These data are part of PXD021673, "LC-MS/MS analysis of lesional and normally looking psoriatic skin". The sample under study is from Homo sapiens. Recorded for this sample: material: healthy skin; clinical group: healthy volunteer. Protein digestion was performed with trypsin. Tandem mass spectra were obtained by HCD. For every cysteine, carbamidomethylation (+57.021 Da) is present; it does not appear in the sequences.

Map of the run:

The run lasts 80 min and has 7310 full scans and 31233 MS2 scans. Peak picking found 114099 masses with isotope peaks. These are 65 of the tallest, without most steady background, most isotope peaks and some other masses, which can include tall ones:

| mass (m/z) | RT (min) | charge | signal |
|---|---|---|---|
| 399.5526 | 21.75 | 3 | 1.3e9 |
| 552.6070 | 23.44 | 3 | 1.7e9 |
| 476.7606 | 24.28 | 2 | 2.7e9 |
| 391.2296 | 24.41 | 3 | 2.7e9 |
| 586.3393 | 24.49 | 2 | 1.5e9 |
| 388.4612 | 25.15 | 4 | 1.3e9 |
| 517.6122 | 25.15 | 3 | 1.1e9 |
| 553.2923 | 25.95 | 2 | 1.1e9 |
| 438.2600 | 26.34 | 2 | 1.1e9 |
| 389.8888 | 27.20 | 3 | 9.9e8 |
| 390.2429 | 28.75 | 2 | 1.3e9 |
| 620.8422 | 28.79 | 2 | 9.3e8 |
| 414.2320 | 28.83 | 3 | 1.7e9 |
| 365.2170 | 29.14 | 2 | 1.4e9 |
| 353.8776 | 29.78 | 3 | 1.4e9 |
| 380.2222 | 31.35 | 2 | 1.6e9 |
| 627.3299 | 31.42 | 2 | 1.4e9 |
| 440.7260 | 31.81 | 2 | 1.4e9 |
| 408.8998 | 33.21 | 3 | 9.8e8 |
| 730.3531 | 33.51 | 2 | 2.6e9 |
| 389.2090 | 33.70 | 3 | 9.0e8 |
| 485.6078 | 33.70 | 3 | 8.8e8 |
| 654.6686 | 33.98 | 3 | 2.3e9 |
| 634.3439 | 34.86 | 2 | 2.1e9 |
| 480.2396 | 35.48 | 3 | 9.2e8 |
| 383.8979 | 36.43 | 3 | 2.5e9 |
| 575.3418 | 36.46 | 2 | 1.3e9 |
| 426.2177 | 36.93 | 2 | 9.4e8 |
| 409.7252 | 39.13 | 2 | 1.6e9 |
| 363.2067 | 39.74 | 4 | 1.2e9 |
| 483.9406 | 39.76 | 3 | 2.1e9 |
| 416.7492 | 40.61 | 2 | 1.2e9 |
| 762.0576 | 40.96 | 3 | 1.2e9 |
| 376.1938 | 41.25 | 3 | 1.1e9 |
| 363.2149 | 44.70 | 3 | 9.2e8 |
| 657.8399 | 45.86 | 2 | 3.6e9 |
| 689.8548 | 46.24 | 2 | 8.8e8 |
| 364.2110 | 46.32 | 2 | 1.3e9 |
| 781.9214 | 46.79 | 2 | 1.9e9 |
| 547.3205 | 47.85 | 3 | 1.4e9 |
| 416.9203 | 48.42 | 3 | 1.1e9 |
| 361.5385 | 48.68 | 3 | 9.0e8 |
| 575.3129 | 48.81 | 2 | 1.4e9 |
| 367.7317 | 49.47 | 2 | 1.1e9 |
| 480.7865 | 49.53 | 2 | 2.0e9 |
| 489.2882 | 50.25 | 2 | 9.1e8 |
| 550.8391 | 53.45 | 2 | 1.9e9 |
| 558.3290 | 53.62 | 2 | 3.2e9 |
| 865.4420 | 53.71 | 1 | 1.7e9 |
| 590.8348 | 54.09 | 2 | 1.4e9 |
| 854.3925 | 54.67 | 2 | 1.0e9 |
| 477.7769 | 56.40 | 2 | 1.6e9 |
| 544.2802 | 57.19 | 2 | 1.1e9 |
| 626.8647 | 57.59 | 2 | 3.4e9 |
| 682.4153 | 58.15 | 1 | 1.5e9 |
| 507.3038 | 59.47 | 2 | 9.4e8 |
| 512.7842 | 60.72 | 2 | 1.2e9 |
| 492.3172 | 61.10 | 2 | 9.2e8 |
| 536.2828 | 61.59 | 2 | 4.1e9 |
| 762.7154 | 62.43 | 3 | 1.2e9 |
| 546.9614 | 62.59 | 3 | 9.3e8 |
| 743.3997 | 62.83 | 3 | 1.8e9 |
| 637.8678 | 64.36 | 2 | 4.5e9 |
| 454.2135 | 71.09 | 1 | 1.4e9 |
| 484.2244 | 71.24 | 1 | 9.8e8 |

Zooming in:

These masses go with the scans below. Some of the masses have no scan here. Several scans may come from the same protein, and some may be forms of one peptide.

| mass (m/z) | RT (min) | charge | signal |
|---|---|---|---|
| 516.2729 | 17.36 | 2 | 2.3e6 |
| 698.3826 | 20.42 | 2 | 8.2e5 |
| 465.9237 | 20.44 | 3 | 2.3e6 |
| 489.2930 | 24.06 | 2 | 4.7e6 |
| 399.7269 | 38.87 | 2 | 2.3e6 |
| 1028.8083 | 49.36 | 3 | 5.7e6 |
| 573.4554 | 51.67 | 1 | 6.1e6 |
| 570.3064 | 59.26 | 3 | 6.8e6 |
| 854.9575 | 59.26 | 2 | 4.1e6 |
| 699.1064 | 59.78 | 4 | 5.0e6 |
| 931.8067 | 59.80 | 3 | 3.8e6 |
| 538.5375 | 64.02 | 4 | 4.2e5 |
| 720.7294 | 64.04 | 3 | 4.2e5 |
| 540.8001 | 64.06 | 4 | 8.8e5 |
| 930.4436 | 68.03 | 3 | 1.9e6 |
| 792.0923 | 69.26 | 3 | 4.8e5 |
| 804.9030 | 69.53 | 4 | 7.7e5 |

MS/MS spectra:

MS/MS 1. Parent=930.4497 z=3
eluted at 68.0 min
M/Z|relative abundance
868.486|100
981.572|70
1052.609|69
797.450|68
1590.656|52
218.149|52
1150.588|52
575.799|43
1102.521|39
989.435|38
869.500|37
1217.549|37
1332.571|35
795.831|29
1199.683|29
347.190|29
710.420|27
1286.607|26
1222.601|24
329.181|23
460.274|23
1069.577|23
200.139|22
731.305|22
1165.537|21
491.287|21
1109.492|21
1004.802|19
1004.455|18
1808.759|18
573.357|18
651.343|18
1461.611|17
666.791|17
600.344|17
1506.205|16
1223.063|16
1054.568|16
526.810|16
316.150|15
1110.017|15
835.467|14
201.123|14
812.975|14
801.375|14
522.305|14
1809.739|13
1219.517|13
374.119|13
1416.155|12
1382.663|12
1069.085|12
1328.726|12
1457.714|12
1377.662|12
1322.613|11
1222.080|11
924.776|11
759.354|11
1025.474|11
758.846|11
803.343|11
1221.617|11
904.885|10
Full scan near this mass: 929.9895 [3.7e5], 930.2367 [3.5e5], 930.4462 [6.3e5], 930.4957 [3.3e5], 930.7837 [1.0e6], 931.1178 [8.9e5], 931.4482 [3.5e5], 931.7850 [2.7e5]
First choice: LSDVDRDGMLDDEEFALASHLIEAK
Match confidence: secure
From: EH domain-containing protein 2 (EHD2, Q9NZN4)
Annotation: 218.149 -> y2, 347.190 -> y3, 460.274 -> y4, 573.357 -> y5, 710.420 -> y6, 797.450 -> y7, 868.486 -> y8, 981.572 -> y9, 491.287 -> y9²⁺, 1052.609 -> y10, 526.810 -> y10²⁺, 1199.683 -> y11, 600.344 -> y11²⁺, 1328.726 -> y12, 201.123 -> b2, 316.150 -> b3, 801.375 -> b7, 989.435 -> b9, 1102.521 -> b10, 1217.549 -> b11, 1332.571 -> b12, 666.791 -> b12²⁺, 1461.611 -> b13, 731.305 -> b13²⁺, 1590.656 -> b14, 795.831 -> b14²⁺, 1808.759 -> b16, 904.885 -> b16²⁺, 1165.537 -> b21²⁺, 1222.080 -> b22²⁺, 1286.607 -> b23²⁺, 200.139 -> y2-H2O, 329.181 -> y3-H2O, 924.776 -> precursor-NH3³⁺, 374.119 -> int. DEE

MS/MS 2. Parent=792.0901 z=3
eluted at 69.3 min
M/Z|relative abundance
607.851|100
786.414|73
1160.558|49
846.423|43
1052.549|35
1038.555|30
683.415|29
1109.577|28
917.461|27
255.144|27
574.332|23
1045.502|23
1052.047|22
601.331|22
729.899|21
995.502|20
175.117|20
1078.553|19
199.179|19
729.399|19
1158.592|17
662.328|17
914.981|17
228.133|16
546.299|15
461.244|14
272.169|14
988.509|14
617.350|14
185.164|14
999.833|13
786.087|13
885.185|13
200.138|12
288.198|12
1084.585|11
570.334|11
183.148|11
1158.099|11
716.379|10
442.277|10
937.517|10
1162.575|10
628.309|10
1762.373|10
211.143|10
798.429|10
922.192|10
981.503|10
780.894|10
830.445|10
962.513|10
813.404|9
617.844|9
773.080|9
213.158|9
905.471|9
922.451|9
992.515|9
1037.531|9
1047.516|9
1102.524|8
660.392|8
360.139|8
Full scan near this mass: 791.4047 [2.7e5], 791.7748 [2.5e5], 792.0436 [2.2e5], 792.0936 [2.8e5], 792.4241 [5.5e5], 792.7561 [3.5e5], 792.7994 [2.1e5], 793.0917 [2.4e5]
First choice: RLFELEEQDLFRDIQGLPR
Match confidence: secure
From: EH domain-containing protein 2 (EHD2, Q9NZN4)
Annotation: 175.117 -> y1, 272.169 -> y2, 442.277 -> y4, 570.334 -> y5, 683.415 -> y6, 607.851 -> y10²⁺, 729.399 -> y12²⁺, 914.981 -> y15²⁺, 1109.577 -> y18²⁺, 546.299 -> b4, 917.461 -> b7, 1160.558 -> b9, 846.423 -> b13²⁺, 995.502 -> b16²⁺, 1052.047 -> b17²⁺, 255.144 -> y2-NH3, 937.517 -> y8-NH3, 1084.585 -> y9-NH3, 628.309 -> b10-H2O²⁺, 786.087 -> precursor-H2O³⁺, 786.414 -> precursor-NH3³⁺, 183.148 -> int. LP-CO, 211.143 -> int. LP, 729.899 -> y12²⁺+i, 1052.549 -> b17²⁺+i

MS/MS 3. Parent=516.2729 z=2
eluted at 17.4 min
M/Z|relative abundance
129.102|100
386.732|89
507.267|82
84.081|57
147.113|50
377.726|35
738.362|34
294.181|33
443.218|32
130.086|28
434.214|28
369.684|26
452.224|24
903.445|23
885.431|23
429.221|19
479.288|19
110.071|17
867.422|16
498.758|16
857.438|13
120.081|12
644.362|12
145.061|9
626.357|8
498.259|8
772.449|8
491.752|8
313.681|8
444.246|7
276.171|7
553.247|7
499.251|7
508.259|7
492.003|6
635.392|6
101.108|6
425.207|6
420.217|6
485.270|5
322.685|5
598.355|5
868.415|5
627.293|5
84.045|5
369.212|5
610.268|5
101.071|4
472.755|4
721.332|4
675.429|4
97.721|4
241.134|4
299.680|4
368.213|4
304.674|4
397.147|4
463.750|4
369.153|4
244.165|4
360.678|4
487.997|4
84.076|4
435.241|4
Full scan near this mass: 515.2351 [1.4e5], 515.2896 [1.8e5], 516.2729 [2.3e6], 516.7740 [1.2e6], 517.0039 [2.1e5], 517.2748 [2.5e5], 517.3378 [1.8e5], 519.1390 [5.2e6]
First choice: SGDHRGKFK
Match confidence: secure
From: Phosphatidylethanolamine-binding protein 1 (PEBP1, P30086)
Annotation: 147.113 -> y1, 294.181 -> y2, 635.392 -> y5, 772.449 -> y6, 386.732 -> y6²⁺, 444.246 -> y7²⁺, 472.755 -> y8²⁺, 145.061 -> b2, 397.147 -> b4, 553.247 -> b5, 610.268 -> b6, 738.362 -> b7, 369.684 -> b7²⁺, 885.431 -> b8, 443.218 -> b8²⁺, 129.102 -> y1-H2O, 130.086 -> y1-NH3, 276.171 -> y2-H2O, 435.241 -> y7-H2O²⁺, 463.750 -> y8-H2O²⁺, 721.332 -> b7-NH3, 360.678 -> b7-H2O²⁺, 867.422 -> b8-H2O, 434.214 -> b8-H2O²⁺, 369.153 -> a4, 857.438 -> a8, 507.267 -> precursor-H2O²⁺, 84.081 -> imm K-NH3, 101.108 -> imm K, 110.071 -> imm H, 120.081 -> imm F

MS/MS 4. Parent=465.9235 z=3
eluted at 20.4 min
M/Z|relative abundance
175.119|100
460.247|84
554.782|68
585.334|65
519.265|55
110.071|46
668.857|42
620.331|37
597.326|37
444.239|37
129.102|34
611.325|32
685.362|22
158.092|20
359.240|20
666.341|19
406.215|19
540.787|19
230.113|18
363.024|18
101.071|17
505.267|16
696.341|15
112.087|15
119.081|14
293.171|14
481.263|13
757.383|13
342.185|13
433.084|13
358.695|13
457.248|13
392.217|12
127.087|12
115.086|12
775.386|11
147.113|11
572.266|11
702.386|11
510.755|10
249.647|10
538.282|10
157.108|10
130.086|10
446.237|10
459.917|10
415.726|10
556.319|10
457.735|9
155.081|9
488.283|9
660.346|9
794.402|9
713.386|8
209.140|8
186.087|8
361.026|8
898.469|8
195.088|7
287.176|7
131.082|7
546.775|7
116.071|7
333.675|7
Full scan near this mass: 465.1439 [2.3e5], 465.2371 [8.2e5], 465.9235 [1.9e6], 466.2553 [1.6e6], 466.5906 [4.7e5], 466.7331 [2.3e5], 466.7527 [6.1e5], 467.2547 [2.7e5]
First choice: RGGARGQQPEAIR
Match confidence: secure
From: EH domain-containing protein 2 (EHD2, Q9NZN4)
Annotation: 175.119 -> y1, 359.240 -> y3, 488.283 -> y4, 585.334 -> y5, 293.171 -> y5²⁺, 713.386 -> y6, 898.469 -> y8, 620.331 -> y12²⁺, 342.185 -> b4, 249.647 -> b5²⁺, 406.215 -> b8²⁺, 519.265 -> b10²⁺, 554.782 -> b11²⁺, 611.325 -> b12²⁺, 157.108 -> y1-H2O, 158.092 -> y1-NH3, 481.263 -> b5-NH3, 538.282 -> b6-NH3, 666.341 -> b7-NH3, 333.675 -> b7-NH3²⁺, 794.402 -> b8-NH3, 510.755 -> b10-NH3²⁺, 459.917 -> precursor-H2O³⁺, 460.247 -> precursor-NH3³⁺, 186.087 -> int. GQ, 101.071 -> imm Q, 112.087 -> imm R-NH3

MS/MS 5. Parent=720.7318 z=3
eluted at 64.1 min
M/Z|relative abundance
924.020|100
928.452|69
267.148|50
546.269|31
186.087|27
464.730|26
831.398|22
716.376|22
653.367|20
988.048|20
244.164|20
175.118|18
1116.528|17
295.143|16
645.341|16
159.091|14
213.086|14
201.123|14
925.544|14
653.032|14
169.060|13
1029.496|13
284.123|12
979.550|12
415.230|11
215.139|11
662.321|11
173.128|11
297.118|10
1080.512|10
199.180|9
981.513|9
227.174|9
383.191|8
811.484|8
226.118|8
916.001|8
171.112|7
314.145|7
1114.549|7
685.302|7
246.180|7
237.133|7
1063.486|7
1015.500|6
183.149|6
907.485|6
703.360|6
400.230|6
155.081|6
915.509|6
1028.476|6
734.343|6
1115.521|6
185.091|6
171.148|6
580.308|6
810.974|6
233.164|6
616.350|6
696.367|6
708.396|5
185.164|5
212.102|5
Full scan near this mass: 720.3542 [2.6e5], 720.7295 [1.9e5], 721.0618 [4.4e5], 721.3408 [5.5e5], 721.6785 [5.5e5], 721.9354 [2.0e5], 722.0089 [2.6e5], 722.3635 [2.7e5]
First choice: GQQPEAIRTVTSALKELYR
Match confidence: probable
From: EH domain-containing protein 2 (EHD2, Q9NZN4)
Annotation: 175.118 -> y1, 580.308 -> y4, 708.396 -> y5, 979.550 -> y8, 810.974 -> y14²⁺, 924.020 -> y16²⁺, 616.350 -> y16³⁺, 988.048 -> y17²⁺, 186.087 -> b2, 314.145 -> b3, 981.513 -> b9, 915.509 -> y16-NH3²⁺, 169.060 -> b2-NH3, 297.118 -> b3-NH3

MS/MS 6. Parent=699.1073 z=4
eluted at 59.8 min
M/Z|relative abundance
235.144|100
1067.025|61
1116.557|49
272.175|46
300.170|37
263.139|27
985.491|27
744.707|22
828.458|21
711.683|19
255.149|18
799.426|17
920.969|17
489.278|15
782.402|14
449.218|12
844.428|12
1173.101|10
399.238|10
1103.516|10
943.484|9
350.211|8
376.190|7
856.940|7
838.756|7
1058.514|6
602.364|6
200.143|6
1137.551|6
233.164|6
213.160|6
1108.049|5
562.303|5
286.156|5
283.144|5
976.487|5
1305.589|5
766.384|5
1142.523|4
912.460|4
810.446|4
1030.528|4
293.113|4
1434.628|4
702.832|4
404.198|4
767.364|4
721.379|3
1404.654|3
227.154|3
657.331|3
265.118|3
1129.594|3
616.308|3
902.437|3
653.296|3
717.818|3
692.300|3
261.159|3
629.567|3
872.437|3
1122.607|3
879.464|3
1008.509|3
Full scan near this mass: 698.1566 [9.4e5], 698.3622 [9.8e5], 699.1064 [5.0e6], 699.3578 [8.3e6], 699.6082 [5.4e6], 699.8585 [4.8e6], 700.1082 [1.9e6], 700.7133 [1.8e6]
First choice: YVWLVYEQDRPLKCDEPILSNR
Match confidence: secure
From: Phosphatidylethanolamine-binding protein 1 (PEBP1, P30086)
Annotation: 376.190 -> y3, 489.278 -> y4, 602.364 -> y5, 350.211 -> y6²⁺, 828.458 -> y7, 943.484 -> y8, 1103.516 -> y9, 616.308 -> y10²⁺, 721.379 -> y12²⁺, 799.426 -> y13²⁺, 856.940 -> y14²⁺, 920.969 -> y15²⁺, 985.491 -> y16²⁺, 657.331 -> y16³⁺, 1067.025 -> y17²⁺, 711.683 -> y17³⁺, 1116.557 -> y18²⁺, 744.707 -> y18³⁺, 1173.101 -> y19²⁺, 782.402 -> y19³⁺, 844.428 -> y20³⁺, 263.139 -> b2, 449.218 -> b3, 562.303 -> b4, 810.446 -> y7-H2O, 912.460 -> y15-NH3²⁺, 976.487 -> y16-H2O²⁺, 1058.514 -> y17-NH3²⁺, 1108.049 -> y18-NH3²⁺, 235.144 -> a2, 213.160 -> int. LV, 265.118 -> int. YE-CO, 272.175 -> int. WL-CO, 286.156 -> int. VW, 293.113 -> int. YE, 300.170 -> int. WL, 399.238 -> int. VWL

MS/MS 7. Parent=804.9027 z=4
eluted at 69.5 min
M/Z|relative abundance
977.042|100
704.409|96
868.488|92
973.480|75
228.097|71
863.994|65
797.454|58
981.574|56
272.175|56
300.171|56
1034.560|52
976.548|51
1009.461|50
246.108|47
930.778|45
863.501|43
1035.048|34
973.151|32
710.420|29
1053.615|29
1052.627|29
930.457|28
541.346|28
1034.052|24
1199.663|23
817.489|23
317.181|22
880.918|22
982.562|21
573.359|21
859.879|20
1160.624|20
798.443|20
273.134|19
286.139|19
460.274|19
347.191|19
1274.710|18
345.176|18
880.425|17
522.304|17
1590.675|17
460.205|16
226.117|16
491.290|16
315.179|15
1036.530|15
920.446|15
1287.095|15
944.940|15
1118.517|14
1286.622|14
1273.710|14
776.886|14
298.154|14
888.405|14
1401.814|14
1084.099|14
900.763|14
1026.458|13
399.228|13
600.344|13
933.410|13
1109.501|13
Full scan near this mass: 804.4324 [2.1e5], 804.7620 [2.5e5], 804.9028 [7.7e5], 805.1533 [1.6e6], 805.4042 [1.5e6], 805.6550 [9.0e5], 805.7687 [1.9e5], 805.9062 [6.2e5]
Relative to scan 1, the neutral mass is about 427.25 Da heavier. The peaks in common include scan 1's y6, y7, y8, y9, y9²⁺, y10, y11 and y11²⁺. Shifted by that mass, divided by the ion's charge: that scan's b12²⁺ to 880.425 (b15²⁺ here), b13²⁺ to 944.940 (b16²⁺ here), b14²⁺ to 1009.461 (b17²⁺ here), b16²⁺ to 1118.517 (b19²⁺ here).
First choice: IWKLSDVDRDGMLDDEEFALASHLIEAK
Match confidence: secure
From: EH domain-containing protein 2 (EHD2, Q9NZN4)
Annotation: 347.191 -> y3, 460.274 -> y4, 573.359 -> y5, 710.420 -> y6, 797.454 -> y7, 399.228 -> y7²⁺, 868.488 -> y8, 981.574 -> y9, 491.290 -> y9²⁺, 1052.627 -> y10, 1199.663 -> y11, 600.344 -> y11²⁺, 930.457 -> y25³⁺, 973.151 -> y26³⁺, 300.171 -> b2, 541.346 -> b4, 880.425 -> b15²⁺, 944.940 -> b16²⁺, 1009.461 -> b17²⁺, 1118.517 -> b19²⁺, 1109.501 -> b19-H2O²⁺, 272.175 -> a2, 973.480 -> y26³⁺+i

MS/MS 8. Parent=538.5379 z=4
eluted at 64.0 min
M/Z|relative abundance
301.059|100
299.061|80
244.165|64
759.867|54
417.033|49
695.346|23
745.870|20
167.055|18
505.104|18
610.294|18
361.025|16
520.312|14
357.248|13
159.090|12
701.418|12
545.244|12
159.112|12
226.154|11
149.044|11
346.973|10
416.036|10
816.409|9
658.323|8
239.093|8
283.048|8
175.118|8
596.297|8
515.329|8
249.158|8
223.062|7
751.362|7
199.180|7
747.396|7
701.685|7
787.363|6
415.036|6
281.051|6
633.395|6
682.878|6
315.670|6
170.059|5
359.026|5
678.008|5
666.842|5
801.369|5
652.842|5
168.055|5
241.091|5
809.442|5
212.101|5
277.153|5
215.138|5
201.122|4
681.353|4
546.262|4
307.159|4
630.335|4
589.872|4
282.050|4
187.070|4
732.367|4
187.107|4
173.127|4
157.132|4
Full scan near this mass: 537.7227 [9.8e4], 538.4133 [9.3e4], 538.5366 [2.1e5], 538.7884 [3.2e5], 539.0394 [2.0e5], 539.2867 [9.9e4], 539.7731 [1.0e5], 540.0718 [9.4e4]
First choice: WRDSLEFREIGELYLPK
Match confidence: secure
From: Alpha-1-antichymotrypsin (SERPINA3, P01011)
Annotation: 244.165 -> y2, 357.248 -> y3, 520.312 -> y4, 633.395 -> y5, 682.878 -> y11²⁺, 747.396 -> y12²⁺, 545.244 -> b4, 658.323 -> b5, 787.363 -> b6, 610.294 -> b9²⁺, 666.842 -> b10²⁺, 695.346 -> b11²⁺, 759.867 -> b12²⁺, 816.409 -> b13²⁺, 226.154 -> y2-H2O, 630.335 -> a5, 159.090 -> imm W

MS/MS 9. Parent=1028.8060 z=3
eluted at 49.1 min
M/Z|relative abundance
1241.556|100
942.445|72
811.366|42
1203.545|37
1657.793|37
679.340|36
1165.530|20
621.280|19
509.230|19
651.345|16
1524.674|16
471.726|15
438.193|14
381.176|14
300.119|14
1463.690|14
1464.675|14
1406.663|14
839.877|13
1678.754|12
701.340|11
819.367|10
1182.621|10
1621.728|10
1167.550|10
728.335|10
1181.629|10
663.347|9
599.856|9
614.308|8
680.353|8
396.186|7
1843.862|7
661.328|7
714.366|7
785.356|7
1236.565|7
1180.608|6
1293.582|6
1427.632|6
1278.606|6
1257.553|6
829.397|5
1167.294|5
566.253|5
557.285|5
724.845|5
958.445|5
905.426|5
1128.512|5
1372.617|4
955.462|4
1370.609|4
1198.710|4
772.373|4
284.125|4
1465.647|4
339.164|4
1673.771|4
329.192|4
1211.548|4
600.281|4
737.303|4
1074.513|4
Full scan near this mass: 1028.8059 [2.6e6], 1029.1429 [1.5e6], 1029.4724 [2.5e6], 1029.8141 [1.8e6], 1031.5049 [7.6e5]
First choice: none found

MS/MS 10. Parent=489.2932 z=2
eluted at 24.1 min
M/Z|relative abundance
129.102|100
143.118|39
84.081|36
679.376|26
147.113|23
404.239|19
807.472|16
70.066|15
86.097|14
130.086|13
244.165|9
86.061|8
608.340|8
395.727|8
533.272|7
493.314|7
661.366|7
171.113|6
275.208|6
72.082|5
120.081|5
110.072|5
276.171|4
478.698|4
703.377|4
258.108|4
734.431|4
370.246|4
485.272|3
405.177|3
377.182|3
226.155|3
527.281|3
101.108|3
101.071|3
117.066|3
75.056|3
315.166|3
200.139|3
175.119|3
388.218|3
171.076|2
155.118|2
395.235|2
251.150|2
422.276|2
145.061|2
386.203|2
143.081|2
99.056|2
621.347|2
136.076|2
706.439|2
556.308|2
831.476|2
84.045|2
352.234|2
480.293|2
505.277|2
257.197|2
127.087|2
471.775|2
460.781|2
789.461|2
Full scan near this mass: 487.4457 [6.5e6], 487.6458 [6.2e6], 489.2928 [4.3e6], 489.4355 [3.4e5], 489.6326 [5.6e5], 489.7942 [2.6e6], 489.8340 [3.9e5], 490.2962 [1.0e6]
First choice: KKPSDFKK
Match confidence: uncertain
From: Transcriptional regulator ATRX (ATRX, P46100), if the peptide is right
Annotation: 147.113 -> y1, 275.208 -> y2, 422.276 -> y3, 257.197 -> b2, 556.308 -> b5, 703.377 -> b6, 831.476 -> b7, 129.102 -> y1-H2O, 130.086 -> y1-NH3, 101.108 -> a1, 70.066 -> imm P, 84.081 -> imm K-NH3, 120.081 -> imm F

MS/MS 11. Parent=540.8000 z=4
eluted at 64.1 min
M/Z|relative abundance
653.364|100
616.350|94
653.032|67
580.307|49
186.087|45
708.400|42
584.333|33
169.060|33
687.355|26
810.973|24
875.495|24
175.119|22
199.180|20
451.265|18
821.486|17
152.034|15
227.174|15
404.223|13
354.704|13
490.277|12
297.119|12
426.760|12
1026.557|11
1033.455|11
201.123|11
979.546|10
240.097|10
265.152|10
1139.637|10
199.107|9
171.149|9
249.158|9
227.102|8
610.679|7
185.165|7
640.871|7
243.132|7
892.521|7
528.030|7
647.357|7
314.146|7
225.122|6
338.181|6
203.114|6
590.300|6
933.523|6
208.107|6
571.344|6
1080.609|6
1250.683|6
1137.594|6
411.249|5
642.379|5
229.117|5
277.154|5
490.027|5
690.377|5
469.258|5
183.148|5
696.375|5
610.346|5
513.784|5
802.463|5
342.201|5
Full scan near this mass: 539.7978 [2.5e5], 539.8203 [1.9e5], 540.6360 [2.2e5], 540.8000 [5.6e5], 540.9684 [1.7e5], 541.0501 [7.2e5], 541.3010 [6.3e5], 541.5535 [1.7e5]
Same neutral mass as scan 5, in a different charge state and at about the same time. The peaks in common include that scan's b2, b3, y1, y4, y5, y8, y14²⁺ and y16³⁺.
First choice: GQQPEAIRTVTSALKELYR
Match confidence: secure
From: EH domain-containing protein 2 (EHD2, Q9NZN4)
Annotation: 175.119 -> y1, 338.181 -> y2, 451.265 -> y3, 580.307 -> y4, 708.400 -> y5, 354.704 -> y5²⁺, 821.486 -> y6, 411.249 -> y6²⁺, 892.521 -> y7, 979.546 -> y8, 490.277 -> y8²⁺, 1080.609 -> y9, 810.973 -> y14²⁺, 875.495 -> y15²⁺, 616.350 -> y16³⁺, 186.087 -> b2, 314.146 -> b3, 802.463 -> y14-NH3²⁺, 169.060 -> b2-NH3, 297.119 -> b3-NH3, 199.107 -> int. PE-CO, 201.123 -> int. TV, 225.122 -> int. EL-H2O, 227.102 -> int. PE, 243.132 -> int. EL, 249.158 -> int. LY-CO, 277.154 -> int. LY

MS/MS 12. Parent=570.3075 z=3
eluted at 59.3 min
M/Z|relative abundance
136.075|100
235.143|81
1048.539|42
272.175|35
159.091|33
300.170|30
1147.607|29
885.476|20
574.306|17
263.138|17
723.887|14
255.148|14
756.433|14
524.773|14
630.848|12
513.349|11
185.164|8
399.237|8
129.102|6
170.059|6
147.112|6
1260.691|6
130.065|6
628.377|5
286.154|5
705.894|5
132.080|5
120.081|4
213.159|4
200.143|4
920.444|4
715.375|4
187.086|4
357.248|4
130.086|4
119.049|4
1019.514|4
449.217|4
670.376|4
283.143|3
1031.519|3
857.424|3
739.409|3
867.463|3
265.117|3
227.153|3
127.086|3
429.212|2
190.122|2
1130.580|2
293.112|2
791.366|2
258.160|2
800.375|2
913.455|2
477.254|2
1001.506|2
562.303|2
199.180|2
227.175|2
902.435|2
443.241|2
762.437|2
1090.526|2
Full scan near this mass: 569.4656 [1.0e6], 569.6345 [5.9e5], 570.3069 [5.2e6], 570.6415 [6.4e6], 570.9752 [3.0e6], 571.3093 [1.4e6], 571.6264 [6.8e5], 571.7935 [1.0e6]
Relative to scan 6, this peptide measures about 1084.50 Da lighter. Recurring here: scan 6's b2, b3 and b4. Shifted by that mass, divided by the ion's charge: that scan's y16²⁺ to 443.241 (y7²⁺ here), y17²⁺ to 524.773 (y8²⁺ here), y18²⁺ to 574.306 (y9²⁺ here), y19²⁺ to 630.848 (y10²⁺ here).
First choice: YVWLVYEQDRPLK
Match confidence: secure
From: Phosphatidylethanolamine-binding protein 1 (PEBP1, P30086)
Annotation: 147.112 -> y1, 357.248 -> y3, 513.349 -> y4, 628.377 -> y5, 756.433 -> y6, 885.476 -> y7, 443.241 -> y7²⁺, 1048.539 -> y8, 524.773 -> y8²⁺, 1147.607 -> y9, 574.306 -> y9²⁺, 1260.691 -> y10, 630.848 -> y10²⁺, 723.887 -> y11²⁺, 263.138 -> b2, 449.217 -> b3, 562.303 -> b4, 129.102 -> y1-H2O, 130.086 -> y1-NH3, 739.409 -> y6-NH3, 867.463 -> y7-H2O, 1031.519 -> y8-NH3, 1130.580 -> y9-NH3, 715.375 -> y11-NH3²⁺, 235.143 -> a2, 185.164 -> int. LV-CO, 213.159 -> int. LV, 258.160 -> int. VW-CO, 265.117 -> int. YE-CO, 272.175 -> int. WL-CO, 286.154 -> int. VW, 293.112 -> int. YE, 300.170 -> int. WL, 399.237 -> int. VWL, 136.075 -> imm Y, 159.091 -> imm W

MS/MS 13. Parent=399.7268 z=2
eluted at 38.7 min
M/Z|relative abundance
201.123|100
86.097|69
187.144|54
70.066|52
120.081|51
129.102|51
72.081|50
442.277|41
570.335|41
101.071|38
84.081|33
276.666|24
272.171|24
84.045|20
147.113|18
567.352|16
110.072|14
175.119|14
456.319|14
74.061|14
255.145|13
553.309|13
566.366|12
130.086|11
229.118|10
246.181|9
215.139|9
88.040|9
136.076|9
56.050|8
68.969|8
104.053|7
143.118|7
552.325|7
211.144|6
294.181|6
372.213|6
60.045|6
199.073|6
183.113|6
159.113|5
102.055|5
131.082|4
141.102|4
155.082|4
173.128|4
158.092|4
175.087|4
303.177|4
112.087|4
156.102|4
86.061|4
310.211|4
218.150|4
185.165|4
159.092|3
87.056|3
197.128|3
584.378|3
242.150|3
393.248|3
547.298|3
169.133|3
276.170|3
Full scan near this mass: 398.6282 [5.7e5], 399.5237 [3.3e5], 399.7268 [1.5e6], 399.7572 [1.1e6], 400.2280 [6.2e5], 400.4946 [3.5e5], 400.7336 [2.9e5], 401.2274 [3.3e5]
Compared with scan 2, this peptide measures about 1575.81 Da lighter. Recurring here: scan 2's y1, y2, y4 and y5.
First choice: DIQGLPR
Match confidence: probable
From: EH domain-containing protein 2 (EHD2, Q9NZN4)
Annotation: 175.119 -> y1, 272.171 -> y2, 442.277 -> y4, 570.335 -> y5, 229.118 -> b2, 158.092 -> y1-NH3, 255.145 -> y2-NH3, 553.309 -> y5-NH3, 88.040 -> a1, 201.123 -> a2, 70.066 -> imm P, 84.045 -> imm Q-NH3, 86.097 -> imm L/I, 101.071 -> imm Q, 112.087 -> imm R-NH3

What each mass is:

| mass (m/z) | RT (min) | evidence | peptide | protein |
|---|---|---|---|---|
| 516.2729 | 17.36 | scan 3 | SGDHRGKFK | PEBP1 |
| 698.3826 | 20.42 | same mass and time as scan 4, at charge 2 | RGGARGQQPEAIR | EHD2 |
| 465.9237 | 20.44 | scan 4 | RGGARGQQPEAIR | EHD2 |
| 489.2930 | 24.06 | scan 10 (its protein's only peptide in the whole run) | KKPSDFKK (only a guess) | ATRX, if the peptide is right (rests on one peptide) |
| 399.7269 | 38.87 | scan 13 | DIQGLPR | EHD2 |
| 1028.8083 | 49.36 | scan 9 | no label | - |
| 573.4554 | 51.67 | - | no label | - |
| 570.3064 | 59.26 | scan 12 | YVWLVYEQDRPLK | PEBP1 |
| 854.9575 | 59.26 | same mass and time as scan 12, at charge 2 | YVWLVYEQDRPLK | PEBP1 |
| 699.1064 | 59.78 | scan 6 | YVWLVYEQDRPLKCDEPILSNR | PEBP1 |
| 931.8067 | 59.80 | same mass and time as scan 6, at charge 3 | YVWLVYEQDRPLKCDEPILSNR | PEBP1 |
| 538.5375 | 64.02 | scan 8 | WRDSLEFREIGELYLPK | SERPINA3 |
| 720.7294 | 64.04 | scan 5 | GQQPEAIRTVTSALKELYR | EHD2 |
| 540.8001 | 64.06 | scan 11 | GQQPEAIRTVTSALKELYR | EHD2 |
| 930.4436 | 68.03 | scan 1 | LSDVDRDGMLDDEEFALASHLIEAK | EHD2 |
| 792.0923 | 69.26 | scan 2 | RLFELEEQDLFRDIQGLPR | EHD2 |
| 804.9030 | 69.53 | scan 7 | IWKLSDVDRDGMLDDEEFALASHLIEAK | EHD2 |

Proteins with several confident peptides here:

- Scans 1, 2, 4, 5, 7, 11 and 13: 6 peptides of EH domain-containing protein 2 (EHD2, Q9NZN4). These scans cover residues 7-30, 269-287 and 489-516 of its 543 residues.
- Scans 3, 6 and 12: 3 peptides of Phosphatidylethanolamine-binding protein 1 (PEBP1, P30086). These scans cover residues 120-150 of its 187 residues.